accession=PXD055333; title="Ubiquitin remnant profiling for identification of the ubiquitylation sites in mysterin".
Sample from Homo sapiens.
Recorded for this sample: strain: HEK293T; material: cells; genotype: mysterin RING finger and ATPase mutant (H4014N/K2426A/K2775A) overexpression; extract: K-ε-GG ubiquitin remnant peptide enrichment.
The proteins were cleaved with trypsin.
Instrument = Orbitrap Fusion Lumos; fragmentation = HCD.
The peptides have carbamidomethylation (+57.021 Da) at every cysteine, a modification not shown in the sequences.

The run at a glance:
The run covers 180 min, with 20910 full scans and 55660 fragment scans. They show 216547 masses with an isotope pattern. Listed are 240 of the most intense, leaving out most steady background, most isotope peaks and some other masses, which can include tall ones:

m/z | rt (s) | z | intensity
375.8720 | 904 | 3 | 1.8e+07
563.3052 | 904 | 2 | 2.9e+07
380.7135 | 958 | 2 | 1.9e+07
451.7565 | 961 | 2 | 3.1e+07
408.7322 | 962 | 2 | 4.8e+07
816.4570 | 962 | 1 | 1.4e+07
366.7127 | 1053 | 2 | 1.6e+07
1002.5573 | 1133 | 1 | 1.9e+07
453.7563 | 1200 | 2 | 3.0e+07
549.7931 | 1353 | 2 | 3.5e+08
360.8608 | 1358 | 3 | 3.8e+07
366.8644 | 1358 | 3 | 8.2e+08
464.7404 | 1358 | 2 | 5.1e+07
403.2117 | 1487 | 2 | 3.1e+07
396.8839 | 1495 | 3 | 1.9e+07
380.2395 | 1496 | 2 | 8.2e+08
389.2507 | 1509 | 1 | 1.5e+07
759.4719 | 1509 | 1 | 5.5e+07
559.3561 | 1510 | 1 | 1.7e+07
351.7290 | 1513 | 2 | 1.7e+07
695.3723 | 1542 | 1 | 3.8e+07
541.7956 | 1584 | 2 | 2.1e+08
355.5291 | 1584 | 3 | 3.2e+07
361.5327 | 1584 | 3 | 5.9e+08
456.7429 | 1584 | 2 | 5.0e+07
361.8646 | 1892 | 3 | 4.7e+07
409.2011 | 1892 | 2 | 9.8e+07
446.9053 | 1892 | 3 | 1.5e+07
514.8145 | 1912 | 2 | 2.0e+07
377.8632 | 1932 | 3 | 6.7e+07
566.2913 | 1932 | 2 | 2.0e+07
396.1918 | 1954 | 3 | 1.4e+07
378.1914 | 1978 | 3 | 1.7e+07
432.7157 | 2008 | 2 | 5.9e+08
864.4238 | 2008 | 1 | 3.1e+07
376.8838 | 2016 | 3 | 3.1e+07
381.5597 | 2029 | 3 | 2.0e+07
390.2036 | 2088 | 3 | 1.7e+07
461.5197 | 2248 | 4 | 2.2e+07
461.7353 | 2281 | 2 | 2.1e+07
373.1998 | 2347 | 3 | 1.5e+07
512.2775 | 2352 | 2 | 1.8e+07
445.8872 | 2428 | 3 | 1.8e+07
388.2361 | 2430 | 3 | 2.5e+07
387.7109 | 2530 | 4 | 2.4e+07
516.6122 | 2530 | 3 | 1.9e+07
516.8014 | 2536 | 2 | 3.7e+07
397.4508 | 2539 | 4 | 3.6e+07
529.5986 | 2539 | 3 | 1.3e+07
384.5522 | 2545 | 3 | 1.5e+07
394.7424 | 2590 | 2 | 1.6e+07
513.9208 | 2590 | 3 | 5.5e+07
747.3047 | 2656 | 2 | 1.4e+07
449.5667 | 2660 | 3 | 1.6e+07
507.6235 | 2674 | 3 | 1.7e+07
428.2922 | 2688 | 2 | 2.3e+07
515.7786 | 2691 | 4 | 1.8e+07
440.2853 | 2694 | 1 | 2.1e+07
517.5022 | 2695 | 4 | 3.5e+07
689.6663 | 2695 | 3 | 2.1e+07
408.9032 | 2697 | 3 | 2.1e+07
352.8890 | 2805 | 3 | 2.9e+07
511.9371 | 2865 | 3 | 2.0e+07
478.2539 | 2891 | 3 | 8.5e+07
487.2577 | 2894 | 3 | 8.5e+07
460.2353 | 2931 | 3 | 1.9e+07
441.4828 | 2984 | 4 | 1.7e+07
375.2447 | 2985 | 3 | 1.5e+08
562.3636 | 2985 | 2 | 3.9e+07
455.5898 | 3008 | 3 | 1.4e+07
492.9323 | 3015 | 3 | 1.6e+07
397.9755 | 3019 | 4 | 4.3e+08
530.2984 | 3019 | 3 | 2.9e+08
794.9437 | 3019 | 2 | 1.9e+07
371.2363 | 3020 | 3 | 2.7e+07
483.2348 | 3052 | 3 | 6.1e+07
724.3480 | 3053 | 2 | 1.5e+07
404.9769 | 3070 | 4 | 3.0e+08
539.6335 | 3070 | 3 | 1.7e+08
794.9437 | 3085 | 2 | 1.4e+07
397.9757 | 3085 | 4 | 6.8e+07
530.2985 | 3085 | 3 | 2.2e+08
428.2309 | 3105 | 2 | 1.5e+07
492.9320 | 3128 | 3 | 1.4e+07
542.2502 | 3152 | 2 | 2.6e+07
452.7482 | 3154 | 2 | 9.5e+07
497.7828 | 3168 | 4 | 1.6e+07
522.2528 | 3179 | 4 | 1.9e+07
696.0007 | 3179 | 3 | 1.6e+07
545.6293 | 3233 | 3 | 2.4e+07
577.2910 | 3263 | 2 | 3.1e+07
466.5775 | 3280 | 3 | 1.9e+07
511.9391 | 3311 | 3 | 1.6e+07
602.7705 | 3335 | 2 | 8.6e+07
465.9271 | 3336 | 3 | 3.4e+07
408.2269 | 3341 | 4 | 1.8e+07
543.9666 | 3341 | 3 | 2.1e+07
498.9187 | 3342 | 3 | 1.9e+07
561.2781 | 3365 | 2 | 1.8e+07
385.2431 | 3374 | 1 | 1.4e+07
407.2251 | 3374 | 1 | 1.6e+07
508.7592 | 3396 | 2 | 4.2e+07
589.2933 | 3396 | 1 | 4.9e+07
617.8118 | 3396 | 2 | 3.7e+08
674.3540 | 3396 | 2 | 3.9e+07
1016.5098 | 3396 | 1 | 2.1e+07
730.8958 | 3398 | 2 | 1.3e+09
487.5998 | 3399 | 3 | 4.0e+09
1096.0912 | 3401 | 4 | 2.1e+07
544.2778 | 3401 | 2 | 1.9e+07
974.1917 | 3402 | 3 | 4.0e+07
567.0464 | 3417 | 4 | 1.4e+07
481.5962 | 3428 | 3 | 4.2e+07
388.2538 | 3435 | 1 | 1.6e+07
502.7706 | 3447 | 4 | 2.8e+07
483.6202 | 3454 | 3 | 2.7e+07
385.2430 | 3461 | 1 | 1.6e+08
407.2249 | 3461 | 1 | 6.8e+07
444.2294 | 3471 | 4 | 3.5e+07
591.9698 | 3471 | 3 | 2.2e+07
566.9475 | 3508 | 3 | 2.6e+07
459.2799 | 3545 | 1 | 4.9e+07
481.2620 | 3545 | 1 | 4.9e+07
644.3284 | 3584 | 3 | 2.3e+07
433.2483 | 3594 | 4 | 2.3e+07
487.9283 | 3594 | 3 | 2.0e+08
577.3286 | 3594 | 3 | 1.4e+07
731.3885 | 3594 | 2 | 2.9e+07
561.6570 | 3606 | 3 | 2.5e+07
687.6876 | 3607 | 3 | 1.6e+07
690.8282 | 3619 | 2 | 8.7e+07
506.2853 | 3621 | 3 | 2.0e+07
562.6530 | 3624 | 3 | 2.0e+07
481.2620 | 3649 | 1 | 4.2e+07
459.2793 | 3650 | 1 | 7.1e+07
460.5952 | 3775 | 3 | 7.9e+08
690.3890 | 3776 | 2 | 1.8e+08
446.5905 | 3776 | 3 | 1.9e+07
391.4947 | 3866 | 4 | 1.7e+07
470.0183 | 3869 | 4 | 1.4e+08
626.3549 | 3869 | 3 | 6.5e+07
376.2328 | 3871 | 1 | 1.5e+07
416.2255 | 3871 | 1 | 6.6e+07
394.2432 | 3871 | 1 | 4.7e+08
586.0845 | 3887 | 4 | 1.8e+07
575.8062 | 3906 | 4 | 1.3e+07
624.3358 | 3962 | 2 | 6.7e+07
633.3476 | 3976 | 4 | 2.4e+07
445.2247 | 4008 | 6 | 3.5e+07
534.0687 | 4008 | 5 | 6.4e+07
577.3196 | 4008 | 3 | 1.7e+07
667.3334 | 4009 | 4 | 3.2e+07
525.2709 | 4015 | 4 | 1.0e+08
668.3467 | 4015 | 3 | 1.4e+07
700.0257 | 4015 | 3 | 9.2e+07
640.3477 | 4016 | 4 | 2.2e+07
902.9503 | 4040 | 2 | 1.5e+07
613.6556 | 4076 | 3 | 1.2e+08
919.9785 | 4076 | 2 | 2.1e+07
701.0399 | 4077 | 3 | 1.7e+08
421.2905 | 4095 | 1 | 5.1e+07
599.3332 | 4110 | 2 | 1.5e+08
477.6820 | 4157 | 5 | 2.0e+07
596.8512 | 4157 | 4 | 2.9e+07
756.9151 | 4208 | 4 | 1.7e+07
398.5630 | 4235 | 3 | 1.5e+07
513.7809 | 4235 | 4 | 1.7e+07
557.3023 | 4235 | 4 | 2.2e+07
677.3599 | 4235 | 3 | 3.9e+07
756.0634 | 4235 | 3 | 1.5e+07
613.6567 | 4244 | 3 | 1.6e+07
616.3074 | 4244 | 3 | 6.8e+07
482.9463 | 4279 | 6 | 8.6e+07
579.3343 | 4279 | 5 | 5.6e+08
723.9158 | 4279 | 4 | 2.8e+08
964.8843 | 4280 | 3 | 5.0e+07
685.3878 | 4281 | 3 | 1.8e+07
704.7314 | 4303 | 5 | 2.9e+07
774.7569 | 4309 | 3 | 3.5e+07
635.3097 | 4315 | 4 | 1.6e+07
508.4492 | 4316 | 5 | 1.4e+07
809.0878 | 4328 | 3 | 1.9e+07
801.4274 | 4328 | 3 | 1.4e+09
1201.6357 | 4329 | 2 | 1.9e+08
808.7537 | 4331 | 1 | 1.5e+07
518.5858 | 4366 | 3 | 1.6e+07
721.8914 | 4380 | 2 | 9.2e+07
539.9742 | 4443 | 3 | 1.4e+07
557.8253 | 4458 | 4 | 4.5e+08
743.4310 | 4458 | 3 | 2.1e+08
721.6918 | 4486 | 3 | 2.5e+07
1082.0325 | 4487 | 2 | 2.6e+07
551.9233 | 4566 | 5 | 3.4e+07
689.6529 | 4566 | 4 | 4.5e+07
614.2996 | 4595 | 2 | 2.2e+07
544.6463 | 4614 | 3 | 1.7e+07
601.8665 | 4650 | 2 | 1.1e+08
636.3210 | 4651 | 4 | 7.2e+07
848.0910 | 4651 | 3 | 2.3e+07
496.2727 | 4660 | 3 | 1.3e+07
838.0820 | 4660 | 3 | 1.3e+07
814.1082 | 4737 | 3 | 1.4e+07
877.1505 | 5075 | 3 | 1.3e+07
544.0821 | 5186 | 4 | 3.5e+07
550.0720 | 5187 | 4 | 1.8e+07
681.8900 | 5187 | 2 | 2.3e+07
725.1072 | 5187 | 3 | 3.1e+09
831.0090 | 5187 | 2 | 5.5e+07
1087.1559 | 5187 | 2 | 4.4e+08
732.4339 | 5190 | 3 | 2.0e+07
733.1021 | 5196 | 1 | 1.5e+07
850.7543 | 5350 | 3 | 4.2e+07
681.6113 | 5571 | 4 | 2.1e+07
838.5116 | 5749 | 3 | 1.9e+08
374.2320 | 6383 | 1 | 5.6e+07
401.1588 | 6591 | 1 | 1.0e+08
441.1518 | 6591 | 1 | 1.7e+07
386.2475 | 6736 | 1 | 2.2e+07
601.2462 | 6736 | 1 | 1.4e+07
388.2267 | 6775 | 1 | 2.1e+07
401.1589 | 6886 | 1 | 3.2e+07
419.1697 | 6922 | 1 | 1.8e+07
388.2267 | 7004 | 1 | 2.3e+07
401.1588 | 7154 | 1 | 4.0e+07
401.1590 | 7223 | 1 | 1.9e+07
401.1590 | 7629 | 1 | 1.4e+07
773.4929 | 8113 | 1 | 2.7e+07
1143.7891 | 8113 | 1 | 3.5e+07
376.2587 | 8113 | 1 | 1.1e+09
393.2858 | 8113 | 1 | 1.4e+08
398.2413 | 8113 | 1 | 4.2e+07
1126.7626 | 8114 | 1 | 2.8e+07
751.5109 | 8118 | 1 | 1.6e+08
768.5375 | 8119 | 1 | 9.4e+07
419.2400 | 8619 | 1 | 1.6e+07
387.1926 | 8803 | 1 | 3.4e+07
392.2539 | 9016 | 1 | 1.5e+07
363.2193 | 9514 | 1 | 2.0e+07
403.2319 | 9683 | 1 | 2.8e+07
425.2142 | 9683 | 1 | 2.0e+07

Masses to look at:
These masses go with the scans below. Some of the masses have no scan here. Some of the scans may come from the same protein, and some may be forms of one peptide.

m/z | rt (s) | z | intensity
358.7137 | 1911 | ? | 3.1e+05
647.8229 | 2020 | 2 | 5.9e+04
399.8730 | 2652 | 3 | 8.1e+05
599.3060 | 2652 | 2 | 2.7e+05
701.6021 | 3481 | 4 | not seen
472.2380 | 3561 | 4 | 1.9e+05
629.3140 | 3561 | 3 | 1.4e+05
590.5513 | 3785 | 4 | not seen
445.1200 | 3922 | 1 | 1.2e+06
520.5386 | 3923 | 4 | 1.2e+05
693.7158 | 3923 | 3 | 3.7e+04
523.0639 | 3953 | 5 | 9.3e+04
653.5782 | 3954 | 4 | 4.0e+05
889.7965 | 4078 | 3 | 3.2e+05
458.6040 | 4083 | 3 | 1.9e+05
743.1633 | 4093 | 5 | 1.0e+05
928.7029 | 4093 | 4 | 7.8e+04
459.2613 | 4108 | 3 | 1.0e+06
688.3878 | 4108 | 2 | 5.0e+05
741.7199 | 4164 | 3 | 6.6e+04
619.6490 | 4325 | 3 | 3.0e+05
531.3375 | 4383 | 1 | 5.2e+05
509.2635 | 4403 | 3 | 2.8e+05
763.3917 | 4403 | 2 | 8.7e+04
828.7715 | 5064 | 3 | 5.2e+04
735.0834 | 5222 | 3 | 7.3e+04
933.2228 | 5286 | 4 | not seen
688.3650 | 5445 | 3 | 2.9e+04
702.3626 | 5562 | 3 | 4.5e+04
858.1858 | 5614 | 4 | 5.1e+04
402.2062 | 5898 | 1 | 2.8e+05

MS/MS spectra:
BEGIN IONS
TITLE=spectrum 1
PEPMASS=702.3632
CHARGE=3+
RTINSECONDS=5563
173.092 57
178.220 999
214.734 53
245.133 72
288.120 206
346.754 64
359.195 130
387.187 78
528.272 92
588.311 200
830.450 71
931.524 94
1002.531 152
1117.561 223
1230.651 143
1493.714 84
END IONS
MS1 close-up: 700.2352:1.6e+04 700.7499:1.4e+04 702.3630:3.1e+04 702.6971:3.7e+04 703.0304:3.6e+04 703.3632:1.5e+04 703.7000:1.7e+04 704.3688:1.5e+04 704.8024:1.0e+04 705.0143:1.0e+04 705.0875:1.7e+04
Shortlist: {"TADVIIMMLDATK(gg)GEVQR": "90%"}
Assigned peaks: y5+ 588.311 | y6+ +K(gg) 830.450 | y8+ +AT 1002.531 | y9+ +D 1117.561 | y10+ +L 1230.651 | b2+ +TA 173.092 | b3+ +D 288.120 | b4+ +V 387.187 | a4+ 359.195 | internal-IM 245.133

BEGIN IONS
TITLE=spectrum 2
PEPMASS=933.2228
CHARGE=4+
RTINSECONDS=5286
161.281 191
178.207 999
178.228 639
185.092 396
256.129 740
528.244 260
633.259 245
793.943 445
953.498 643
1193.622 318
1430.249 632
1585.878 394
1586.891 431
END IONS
Shortlist: {"(ac)-AAAANSGSSLPLFDCPTWAGKPPPGLHLDVVK(gg)GDK": "50%", "(ac)-AAAANSGSSLPLFDCPTWAGKPPPGLHLDVVKGDK(gg)": "5%"}
Assigned peaks (best match): y14+ 1585.878 | y21++ 1193.622 | y25+++ 953.498 | b2+ +(ac)-AA 185.092 | b3+ +A 256.129 | b6+ +ANS 528.244 | y14+ iso1 1586.891

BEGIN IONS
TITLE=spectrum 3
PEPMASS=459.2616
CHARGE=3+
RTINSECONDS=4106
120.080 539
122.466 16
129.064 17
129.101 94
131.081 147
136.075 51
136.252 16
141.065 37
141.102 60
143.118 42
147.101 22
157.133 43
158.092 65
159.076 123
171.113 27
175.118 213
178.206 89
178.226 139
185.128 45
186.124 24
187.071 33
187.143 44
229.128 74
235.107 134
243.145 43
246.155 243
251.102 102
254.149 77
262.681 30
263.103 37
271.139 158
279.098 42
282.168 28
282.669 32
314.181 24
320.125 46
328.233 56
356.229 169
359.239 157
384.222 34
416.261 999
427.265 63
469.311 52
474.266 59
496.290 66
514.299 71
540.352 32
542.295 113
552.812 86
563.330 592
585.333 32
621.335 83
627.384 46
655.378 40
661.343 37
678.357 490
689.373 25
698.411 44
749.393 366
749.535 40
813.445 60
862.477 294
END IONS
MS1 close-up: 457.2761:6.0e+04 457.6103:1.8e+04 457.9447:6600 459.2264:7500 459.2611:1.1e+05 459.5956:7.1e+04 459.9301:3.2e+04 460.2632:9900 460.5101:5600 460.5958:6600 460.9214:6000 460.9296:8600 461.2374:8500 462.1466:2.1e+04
Shortlist: {"GTIK(gg)LADFGLAR": "99%"}
Assigned peaks: y1+ +R 175.118 | y2+ +A 246.155 | y3+ +L 359.239 | y4+ +G 416.261 | y5+ +F 563.330 | y5++ 282.168 | y6+ +D 678.357 | y7+ +A 749.393 | y8+ +L 862.477 | y9++ +K(gg) 552.812 | b2+ +GT 159.076 | b4+ +IK(gg) 514.299 | b5+ +L 627.384 | b7+ +AD 813.445 | y1-NH3+ 158.092 | y2-NH3+ 229.128 | b2-H2O+ 141.065 | b3-H2O+ 254.149 | b4-H2O+ 496.290 | a2+ 131.081 | internal-GL-CO 143.118 | internal-LA-CO 157.133 | internal-GL 171.113 | internal-LA 185.128 | internal-AD 187.071 | internal-DF-CO 235.107 | internal-DF 263.103 | internal-DFG 320.125 | internal-IK(gg)-CO 328.233 | internal-IK(gg) 356.229 | internal-K(gg)LA 427.265 | internal-IK(gg)L 469.311 | internal-IK(gg)LA 540.352 | internal-K(gg)LAD 542.295 | immonium F 120.080

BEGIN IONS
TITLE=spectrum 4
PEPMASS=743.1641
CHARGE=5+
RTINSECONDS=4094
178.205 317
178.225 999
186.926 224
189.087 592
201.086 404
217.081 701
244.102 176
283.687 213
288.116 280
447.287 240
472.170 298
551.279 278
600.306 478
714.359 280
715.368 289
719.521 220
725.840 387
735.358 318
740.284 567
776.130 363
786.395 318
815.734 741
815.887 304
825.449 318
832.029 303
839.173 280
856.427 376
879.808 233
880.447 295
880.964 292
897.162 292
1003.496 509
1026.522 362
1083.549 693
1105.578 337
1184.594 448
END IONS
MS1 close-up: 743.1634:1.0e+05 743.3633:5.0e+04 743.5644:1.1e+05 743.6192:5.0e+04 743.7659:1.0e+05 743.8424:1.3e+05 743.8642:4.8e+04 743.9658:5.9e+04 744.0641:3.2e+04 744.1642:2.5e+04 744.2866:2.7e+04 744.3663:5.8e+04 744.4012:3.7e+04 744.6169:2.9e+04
Shortlist: {"SEAEEAITSFN(deam)GHKPPGSSEPITVK(gg)FAANPNQNK": "60%"}
Assigned peaks: y5+ 600.306 | y6+ +N 714.359 | y8+ +AA 856.427 | y9+ +F 1003.496 | y20++ 1105.578 | b2+ +SE 217.081 | b3+ +A 288.116 | a2+ 189.087

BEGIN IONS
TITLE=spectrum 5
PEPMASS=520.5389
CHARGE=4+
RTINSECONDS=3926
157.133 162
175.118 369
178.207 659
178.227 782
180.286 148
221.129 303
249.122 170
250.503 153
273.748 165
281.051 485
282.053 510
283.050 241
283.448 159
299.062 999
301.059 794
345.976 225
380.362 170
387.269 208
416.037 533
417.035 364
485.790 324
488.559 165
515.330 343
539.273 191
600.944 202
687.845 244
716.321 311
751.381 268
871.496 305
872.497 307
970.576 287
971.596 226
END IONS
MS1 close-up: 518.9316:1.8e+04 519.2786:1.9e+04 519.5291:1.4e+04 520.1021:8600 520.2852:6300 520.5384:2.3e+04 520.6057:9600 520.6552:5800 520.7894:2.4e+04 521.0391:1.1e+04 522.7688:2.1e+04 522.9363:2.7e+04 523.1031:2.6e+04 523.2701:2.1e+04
Shortlist: {"ALVHLGCVCVVNK(gg)QLVR": "90%"}
Assigned peaks: y1+ +R 175.118 | y3+ +LV 387.269 | y4+ +Q 515.330 | y6+ +NK(gg) 871.496 | y7+ +V 970.576 | y7++ 485.790 | b7+ 751.381 | a2+ 157.133 | y6+ iso1 872.497

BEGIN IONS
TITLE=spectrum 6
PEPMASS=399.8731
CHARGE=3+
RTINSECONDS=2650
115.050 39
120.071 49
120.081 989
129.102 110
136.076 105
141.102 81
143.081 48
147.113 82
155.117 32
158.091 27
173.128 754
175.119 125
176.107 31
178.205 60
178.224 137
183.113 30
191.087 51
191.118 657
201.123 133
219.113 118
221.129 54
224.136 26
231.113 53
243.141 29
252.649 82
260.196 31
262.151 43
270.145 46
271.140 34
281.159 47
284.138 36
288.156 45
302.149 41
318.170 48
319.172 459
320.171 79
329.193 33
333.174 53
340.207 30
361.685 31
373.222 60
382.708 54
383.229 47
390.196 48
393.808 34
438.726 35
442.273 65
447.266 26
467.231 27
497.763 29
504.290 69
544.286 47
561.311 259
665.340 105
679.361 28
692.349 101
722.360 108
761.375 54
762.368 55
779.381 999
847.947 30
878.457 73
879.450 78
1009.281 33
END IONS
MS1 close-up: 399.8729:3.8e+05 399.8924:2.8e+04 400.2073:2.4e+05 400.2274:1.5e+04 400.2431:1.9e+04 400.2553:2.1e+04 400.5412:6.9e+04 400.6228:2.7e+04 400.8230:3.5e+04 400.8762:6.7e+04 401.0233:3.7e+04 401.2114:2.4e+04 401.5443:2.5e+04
Shortlist: {"AFTVSMK(gg)GSR": "99%"}
Assigned peaks: y1+ +R 175.119 | y2+ +S 262.151 | y3+ +G 319.172 | y4+ +K(gg) 561.311 | y4++ 281.159 | y5+ +M 692.349 | y6+ +S 779.381 | y6++ 390.196 | y7+ +V 878.457 | b2+ +AF 219.113 | b7+ 879.450 | y1-NH3+ 158.091 | y4-NH3+ 544.286 | y6-H2O+ 761.375 | b3-H2O+ 302.149 | a2+ 191.118 | internal-TV-CO 173.128 | internal-TV-H2O 183.113 | internal-TV 201.123 | internal-TVS-H2O 270.145 | internal-TVS 288.156 | immonium F 120.081

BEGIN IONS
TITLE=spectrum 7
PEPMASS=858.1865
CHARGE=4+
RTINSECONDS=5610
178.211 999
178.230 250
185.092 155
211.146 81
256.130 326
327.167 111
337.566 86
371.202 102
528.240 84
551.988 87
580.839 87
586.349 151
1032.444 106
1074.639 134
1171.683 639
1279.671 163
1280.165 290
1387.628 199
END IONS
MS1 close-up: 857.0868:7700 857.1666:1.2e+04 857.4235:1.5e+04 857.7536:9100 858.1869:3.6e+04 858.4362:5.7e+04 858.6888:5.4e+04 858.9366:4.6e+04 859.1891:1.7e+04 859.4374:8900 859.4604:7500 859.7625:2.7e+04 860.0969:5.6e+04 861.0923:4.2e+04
Shortlist: {"(ac)-AAAANSGSSLPLFDCPTWAGK(gg)PPPGLHLDVVK": "60%"}
Assigned peaks: y10+ 1074.639 | y11+ +P 1171.683 | y11++ 586.349 | y22++ 1279.671 | b2+ +(ac)-AA 185.092 | b3+ +A 256.130 | b4+ +A 327.167 | b6+ +NS 528.240 | internal-LP 211.146 | internal-AGK(gg) 371.202 | y22++ iso1 1280.165

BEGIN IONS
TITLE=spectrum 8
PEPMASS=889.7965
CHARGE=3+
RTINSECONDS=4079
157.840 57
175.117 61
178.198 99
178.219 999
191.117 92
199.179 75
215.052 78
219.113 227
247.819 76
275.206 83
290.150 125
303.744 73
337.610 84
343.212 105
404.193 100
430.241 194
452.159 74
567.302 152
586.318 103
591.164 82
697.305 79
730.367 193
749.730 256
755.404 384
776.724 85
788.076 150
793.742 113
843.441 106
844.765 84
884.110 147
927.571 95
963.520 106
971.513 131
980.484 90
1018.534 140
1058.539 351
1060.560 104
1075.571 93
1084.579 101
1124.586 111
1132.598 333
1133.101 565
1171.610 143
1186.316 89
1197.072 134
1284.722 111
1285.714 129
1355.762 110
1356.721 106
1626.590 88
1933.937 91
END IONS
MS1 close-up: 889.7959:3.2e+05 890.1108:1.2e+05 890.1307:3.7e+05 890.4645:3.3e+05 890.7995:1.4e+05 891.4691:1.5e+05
Shortlist: {"FAANPNQNK(gg)NVALLSQLYHSPAR": "99%"}
Assigned peaks: y1+ +R 175.117 | y3+ +PA 343.212 | y4+ +S 430.241 | y5+ +H 567.302 | y6+ +Y 730.367 | y7+ +L 843.441 | y8+ +Q 971.513 | y9+ +S 1058.539 | y10+ +L 1171.610 | y10++ 586.318 | y11+ +L 1284.722 | y12+ +A 1355.762 | y19++ 1132.598 | b2+ +FA 219.113 | b3+ +A 290.150 | b4+ +N 404.193 | y17-NH3++ 1018.534 | y18-NH3++ 1075.571 | a2+ 191.117 | precursor-NH3+++ 884.110 | y19++ iso1 1133.101

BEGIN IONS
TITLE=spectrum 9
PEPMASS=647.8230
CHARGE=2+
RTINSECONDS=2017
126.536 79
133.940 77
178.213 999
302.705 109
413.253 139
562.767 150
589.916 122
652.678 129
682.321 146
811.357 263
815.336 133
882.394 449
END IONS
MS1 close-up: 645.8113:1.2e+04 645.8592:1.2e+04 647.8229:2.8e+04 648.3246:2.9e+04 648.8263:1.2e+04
Shortlist: {"VAK(gg)AEEGASYR": "90%"}
Assigned peaks: y6+ 682.321 | y7+ +E 811.357 | y8+ +A 882.394 | y9++ +K(gg) 562.767 | b3+ +VAK(gg) 413.253

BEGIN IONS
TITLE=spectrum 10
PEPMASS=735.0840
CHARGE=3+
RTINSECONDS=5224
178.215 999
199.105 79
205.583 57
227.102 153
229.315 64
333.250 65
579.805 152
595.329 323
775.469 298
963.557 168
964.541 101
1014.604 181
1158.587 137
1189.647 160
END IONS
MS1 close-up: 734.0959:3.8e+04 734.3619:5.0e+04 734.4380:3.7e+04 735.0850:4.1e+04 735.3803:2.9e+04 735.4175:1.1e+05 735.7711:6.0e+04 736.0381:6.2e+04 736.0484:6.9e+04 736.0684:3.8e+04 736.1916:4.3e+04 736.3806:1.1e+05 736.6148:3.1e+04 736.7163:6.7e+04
Shortlist: {"LPYK(gg)VLSVPESTPFTAVLK": "60%"}
Assigned peaks: y7+ 775.469 | y9+ +ST 963.557 | y11+ +PE 1189.647 | y11++ 595.329 | b8+ 1014.604

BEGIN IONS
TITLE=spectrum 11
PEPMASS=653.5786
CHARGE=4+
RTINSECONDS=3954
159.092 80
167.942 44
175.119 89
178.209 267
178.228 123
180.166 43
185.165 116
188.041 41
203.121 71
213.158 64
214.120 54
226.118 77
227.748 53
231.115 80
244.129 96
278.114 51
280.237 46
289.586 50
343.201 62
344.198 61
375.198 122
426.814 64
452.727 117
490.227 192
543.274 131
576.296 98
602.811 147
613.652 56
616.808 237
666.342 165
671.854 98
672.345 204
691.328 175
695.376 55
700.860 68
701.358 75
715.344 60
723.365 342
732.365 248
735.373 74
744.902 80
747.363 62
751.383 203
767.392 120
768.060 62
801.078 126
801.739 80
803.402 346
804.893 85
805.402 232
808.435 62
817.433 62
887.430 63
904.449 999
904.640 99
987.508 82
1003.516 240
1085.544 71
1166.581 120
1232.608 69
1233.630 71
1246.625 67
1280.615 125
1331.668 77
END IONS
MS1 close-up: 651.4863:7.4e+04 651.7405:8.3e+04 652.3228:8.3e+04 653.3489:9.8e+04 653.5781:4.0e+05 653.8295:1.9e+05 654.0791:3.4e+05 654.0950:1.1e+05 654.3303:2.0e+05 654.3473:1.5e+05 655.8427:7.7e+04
Shortlist: {"DKVAGHSLGYGFVNYVTAK(gg)DAER": "99%"}
Assigned peaks: y1+ +R 175.119 | y3+ +AE 375.198 | y4+ +D 490.227 | y5+ +K(gg) 732.365 | y6+ +A 803.402 | y7+ +T 904.449 | y7++ 452.727 | y8+ +V 1003.516 | y9+ +Y 1166.581 | y10+ +N 1280.615 | b2+ +DK 244.129 | b3+ +V 343.201 | b8+ 808.435 | b11+ +GYG 1085.544 | b11++ 543.274 | b12+ +F 1232.608 | b12++ 616.808 | b13+ +V 1331.668 | b13++ 666.342 | b14++ +N 723.365 | b15++ +Y 804.893 | y5-NH3+ 715.344 | y7-NH3+ 887.430 | b2-H2O+ 226.118 | internal-VN 214.120 | internal-NY 278.114

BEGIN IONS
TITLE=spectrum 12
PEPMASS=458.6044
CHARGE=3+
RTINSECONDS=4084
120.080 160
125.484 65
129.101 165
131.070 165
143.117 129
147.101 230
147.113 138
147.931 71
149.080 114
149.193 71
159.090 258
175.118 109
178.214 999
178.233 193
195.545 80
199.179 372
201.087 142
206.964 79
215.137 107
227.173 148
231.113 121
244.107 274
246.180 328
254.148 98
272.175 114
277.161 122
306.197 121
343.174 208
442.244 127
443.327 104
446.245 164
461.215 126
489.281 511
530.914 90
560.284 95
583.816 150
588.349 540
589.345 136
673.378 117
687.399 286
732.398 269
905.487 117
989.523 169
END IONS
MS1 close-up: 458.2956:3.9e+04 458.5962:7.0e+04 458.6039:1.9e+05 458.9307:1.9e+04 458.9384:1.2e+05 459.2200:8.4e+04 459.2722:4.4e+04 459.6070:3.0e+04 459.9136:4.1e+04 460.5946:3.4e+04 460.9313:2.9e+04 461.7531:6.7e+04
Shortlist: {"ILK(gg)SMVVGWVK": "99%"}
Assigned peaks: y1+ +K 147.113 | y2+ +V 246.180 | y4+ +GW 489.281 | y5+ +V 588.349 | y8+ +SMV 905.487 | b2+ +IL 227.173 | y1-H2O+ 129.101 | a2+ 199.179 | precursor++ 687.399 | internal-VGW 343.174 | internal-VVGW 442.244 | internal-K(gg)SM 461.215 | internal-K(gg)SMV 560.284 | immonium W 159.090

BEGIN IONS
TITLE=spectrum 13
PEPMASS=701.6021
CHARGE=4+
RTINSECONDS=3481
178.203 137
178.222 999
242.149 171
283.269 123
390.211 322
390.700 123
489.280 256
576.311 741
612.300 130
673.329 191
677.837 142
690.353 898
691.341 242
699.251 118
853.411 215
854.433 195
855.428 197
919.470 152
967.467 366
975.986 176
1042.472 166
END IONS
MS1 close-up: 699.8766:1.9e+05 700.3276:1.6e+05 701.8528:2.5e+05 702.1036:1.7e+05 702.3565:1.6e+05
Shortlist: {"LQLK(gg)AIEPQKEEADENYNSVNTR": "60%", "LQLKAIEPQK(gg)EEADENYNSVNTR": "30%"}
Assigned peaks (best match): y3+ +NTR 390.211 | y4+ +V 489.280 | y5+ +S 576.311 | y6+ +N 690.353 | y7+ +Y 853.411 | y8+ +N 967.467 | b2+ +LQ 242.149 | b14++ 854.433 | b16++ +EN 975.986 | y6-NH3+ 673.329 | internal-PQKEE 612.300

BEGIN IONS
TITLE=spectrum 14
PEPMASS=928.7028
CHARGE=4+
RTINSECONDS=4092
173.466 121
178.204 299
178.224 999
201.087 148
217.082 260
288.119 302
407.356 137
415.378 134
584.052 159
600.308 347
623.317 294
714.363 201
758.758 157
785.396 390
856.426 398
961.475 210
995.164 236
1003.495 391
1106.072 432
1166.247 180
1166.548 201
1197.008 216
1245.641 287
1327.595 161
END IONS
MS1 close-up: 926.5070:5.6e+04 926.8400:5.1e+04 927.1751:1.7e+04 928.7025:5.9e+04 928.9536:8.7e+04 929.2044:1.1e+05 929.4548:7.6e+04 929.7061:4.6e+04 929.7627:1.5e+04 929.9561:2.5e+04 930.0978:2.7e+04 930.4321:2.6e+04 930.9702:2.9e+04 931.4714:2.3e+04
Shortlist: {"SEAEEAITSFN(deam)GHKPPGSSEPITVK(gg)FAANPNQNK": "60%"}
Assigned peaks: y5+ 600.308 | y6+ +N 714.363 | y7+ +A 785.396 | y8+ +A 856.426 | y9+ +F 1003.495 | y10+ +K(gg) 1245.641 | y10++ 623.317 | b2+ +SE 217.082 | b3+ +A 288.119 | internal-EA 201.087

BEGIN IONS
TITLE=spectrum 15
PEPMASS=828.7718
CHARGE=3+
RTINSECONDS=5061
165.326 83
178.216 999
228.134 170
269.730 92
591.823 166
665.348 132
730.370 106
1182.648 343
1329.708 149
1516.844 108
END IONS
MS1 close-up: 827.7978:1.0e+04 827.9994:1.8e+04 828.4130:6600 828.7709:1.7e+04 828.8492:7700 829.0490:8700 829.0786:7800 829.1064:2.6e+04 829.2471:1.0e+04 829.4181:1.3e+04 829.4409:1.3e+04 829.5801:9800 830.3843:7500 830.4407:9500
Shortlist: {"VQEAINSLGGSVFPK(gg)LNWSAPR": "60%"}
Assigned peaks: y6+ 730.370 | y9+ +PK(gg)L 1182.648 | y9++ 591.823 | y10+ +F 1329.708 | y10++ 665.348 | b2+ +VQ 228.134

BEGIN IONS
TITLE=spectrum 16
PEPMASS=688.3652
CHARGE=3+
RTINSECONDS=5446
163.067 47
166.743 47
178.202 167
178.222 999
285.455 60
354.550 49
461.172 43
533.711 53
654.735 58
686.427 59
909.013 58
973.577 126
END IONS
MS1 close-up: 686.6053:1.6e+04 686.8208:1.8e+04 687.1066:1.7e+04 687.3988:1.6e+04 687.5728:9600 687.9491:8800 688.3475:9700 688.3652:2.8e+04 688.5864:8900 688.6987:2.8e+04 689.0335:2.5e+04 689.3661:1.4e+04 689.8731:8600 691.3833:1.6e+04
Shortlist: {"(ac)-MEASALTSSAVTSVAK(gg)VVR": "60%"}
Assigned peaks: y5+ 686.427 | y8+ +TSV 973.577 | b4+ 461.172

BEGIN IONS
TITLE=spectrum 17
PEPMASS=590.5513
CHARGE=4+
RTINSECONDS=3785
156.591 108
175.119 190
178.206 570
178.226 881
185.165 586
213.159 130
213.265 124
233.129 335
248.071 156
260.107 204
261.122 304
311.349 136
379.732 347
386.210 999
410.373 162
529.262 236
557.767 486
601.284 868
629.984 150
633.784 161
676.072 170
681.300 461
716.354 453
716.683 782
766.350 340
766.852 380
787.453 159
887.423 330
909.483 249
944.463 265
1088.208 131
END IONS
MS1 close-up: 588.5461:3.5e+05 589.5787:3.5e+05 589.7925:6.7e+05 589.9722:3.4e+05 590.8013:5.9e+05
Shortlist: {"VLPYLK(gg)GICSGGGGDPERVDR": "90%"}
Assigned peaks: y1+ +R 175.119 | y6++ 386.210 | y10++ 529.262 | y11++ +G 557.767 | y12++ +S 601.284 | y13++ +C 681.300 | y15++ +GI 766.350 | y16++ +K(gg) 887.423 | y19+++ +PYL 716.354 | b2+ +VL 213.159 | a2+ 185.165 | internal-PY-CO 233.129 | internal-CS 248.071 | internal-PY 261.122 | y19+++ iso1 716.683 | y15++ iso1 766.852

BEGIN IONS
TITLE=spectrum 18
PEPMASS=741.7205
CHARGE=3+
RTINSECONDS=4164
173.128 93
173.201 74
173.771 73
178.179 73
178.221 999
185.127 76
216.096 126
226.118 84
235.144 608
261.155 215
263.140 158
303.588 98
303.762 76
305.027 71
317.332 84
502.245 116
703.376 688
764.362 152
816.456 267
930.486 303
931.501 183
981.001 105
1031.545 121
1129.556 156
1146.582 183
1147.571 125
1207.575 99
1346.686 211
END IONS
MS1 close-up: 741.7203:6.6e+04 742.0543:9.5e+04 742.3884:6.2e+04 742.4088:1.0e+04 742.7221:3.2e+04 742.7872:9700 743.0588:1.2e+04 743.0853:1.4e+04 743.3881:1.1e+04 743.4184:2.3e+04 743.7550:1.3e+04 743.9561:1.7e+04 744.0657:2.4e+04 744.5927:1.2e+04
Shortlist: {"YVCK(gg)VLSLDTNITNQVNK": "99%"}
Assigned peaks: y2+ +NK 261.155 | y6+ 703.376 | y7+ +I 816.456 | y8+ +N 930.486 | y9+ +T 1031.545 | y10+ +D 1146.582 | y12+ +SL 1346.686 | y16++ 981.001 | b2+ +YV 263.140 | b5+ +CK(gg)V 764.362 | y10-NH3+ 1129.556 | a2+ 235.144 | internal-TN 216.096 | internal-VCK(gg) 502.245

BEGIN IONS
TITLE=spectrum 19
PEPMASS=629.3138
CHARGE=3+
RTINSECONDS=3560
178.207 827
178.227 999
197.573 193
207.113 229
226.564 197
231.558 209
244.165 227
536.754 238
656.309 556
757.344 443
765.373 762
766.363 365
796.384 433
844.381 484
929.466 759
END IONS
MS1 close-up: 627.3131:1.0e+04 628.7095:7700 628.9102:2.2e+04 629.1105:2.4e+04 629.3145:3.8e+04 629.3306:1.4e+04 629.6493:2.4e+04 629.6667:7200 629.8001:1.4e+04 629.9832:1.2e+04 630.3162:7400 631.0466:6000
Shortlist: {"LPK(gg)DFVDLSTGEDAHK": "90%"}
Assigned peaks: y6+ 656.309 | y7+ +T 757.344 | y8+ +S 844.381 | y10++ +DL 536.754 | b7+ 929.466 | b13++ 766.363

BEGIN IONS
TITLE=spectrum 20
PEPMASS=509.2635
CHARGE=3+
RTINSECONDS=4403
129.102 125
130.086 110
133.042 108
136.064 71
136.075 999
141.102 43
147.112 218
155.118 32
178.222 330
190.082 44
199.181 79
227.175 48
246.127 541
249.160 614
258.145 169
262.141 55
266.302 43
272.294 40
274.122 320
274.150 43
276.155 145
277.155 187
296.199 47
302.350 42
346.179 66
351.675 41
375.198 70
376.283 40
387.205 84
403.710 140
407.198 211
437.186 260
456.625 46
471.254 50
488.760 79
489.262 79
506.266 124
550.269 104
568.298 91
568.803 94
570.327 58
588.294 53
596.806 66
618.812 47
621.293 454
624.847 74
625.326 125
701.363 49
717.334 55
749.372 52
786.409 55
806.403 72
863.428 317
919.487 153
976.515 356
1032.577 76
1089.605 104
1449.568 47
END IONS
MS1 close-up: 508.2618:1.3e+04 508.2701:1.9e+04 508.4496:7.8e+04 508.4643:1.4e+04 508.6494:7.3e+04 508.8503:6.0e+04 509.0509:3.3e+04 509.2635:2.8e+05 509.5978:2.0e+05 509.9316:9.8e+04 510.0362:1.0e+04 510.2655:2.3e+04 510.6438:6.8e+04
Shortlist: {"YLCILK(gg)DVMEK": "99%"}
Assigned peaks: y1+ +K 147.112 | y2+ +E 276.155 | y3+ +M 407.198 | y4+ +V 506.266 | y5+ +D 621.293 | y6+ +K(gg) 863.428 | y7+ +L 976.515 | y7++ 488.760 | y8+ +I 1089.605 | y9++ +C 625.326 | b2+ +YL 277.155 | b3+ +C 437.186 | b4+ +I 550.269 | y1-H2O+ 129.102 | y1-NH3+ 130.086 | y2-H2O+ 258.145 | a2+ 249.160 | internal-IL-CO 199.181 | internal-IL 227.175 | internal-LC-CO 246.127 | internal-LC 274.122 | internal-LCI 387.205 | internal-LK(gg)D 471.254 | internal-LK(gg)DV 570.327 | immonium C(cam) 133.042 | immonium Y 136.075 | y7++ iso1 489.262

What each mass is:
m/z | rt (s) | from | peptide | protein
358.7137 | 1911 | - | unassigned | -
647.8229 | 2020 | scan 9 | VAK(gg)AEEGASYR | POLE
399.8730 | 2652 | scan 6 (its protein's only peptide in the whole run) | AFTVSMK(gg)GSR | NPC1 (rests on one peptide)
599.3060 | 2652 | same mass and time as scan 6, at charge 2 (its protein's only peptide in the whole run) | AFTVSMK(gg)GSR | NPC1 (rests on one peptide)
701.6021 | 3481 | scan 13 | LQLK(gg)AIEPQKEEADENYNSVNTR (site uncertain) | STX4
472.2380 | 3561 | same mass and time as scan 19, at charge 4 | LPK(gg)DFVDLSTGEDAHK | CDC123
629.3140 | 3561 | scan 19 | LPK(gg)DFVDLSTGEDAHK | CDC123
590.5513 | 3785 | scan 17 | VLPYLK(gg)GICSGGGGDPERVDR | TNFRSF10B
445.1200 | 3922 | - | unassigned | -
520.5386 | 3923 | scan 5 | ALVHLGCVCVVNK(gg)QLVR | POLE
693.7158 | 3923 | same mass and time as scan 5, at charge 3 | ALVHLGCVCVVNK(gg)QLVR | POLE
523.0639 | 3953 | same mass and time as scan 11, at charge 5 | DKVAGHSLGYGFVNYVTAK(gg)DAER | ELAVL1
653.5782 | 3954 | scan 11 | DKVAGHSLGYGFVNYVTAK(gg)DAER | ELAVL1
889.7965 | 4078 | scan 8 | FAANPNQNK(gg)NVALLSQLYHSPAR | ELAVL1
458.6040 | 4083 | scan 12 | ILK(gg)SMVVGWVK | POLE
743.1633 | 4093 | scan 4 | SEAEEAITSFN(deam)GHKPPGSSEPITVK(gg)FAANPNQNK (uncertain) | ELAVL1, if the peptide is right
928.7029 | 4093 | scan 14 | SEAEEAITSFN(deam)GHKPPGSSEPITVK(gg)FAANPNQNK (uncertain) | ELAVL1, if the peptide is right
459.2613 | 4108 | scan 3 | GTIK(gg)LADFGLAR | CDK1
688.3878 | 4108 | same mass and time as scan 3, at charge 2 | GTIK(gg)LADFGLAR | CDK1
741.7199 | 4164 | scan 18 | YVCK(gg)VLSLDTNITNQVNK | POLE
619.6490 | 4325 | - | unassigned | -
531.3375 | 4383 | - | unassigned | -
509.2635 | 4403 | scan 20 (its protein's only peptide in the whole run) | YLCILK(gg)DVMEK | CRYZL1 (rests on one peptide)
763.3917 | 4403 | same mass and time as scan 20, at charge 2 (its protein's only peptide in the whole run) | YLCILK(gg)DVMEK | CRYZL1 (rests on one peptide)
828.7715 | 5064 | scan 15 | VQEAINSLGGSVFPK(gg)LNWSAPR (uncertain) | CDC123, if the peptide is right
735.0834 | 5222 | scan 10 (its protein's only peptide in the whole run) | LPYK(gg)VLSVPESTPFTAVLK (uncertain) | UFM1, if the peptide is right (rests on one peptide)
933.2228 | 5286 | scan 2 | (ac)-AAAANSGSSLPLFDCPTWAGKPPPGLHLDVVK(gg)GDK (uncertain) | PPP1R8, if the peptide is right
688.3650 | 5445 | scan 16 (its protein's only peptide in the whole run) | (ac)-MEASALTSSAVTSVAK(gg)VVR (uncertain) | IFI27, if the peptide is right (rests on one peptide)
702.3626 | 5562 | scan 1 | TADVIIMMLDATK(gg)GEVQR | DRG2
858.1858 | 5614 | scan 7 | (ac)-AAAANSGSSLPLFDCPTWAGK(gg)PPPGLHLDVVK (uncertain) | PPP1R8, if the peptide is right
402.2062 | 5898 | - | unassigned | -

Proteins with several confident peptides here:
- Scans 5, 9, 12 and 18: 4 peptides of DNA polymerase epsilon catalytic subunit A (POLE, Q07864). These scans cover residues 1372-1382, 1437-1453, 1794-1804 and 2107-2124 of its 2286 residues.
- Scans 8 and 11: 2 peptides of ELAV-like protein 1 (ELAVL1, Q15717). These scans cover residues 54-76 and 183-205 of its 326 residues. Scans 4 and 14 may belong here too.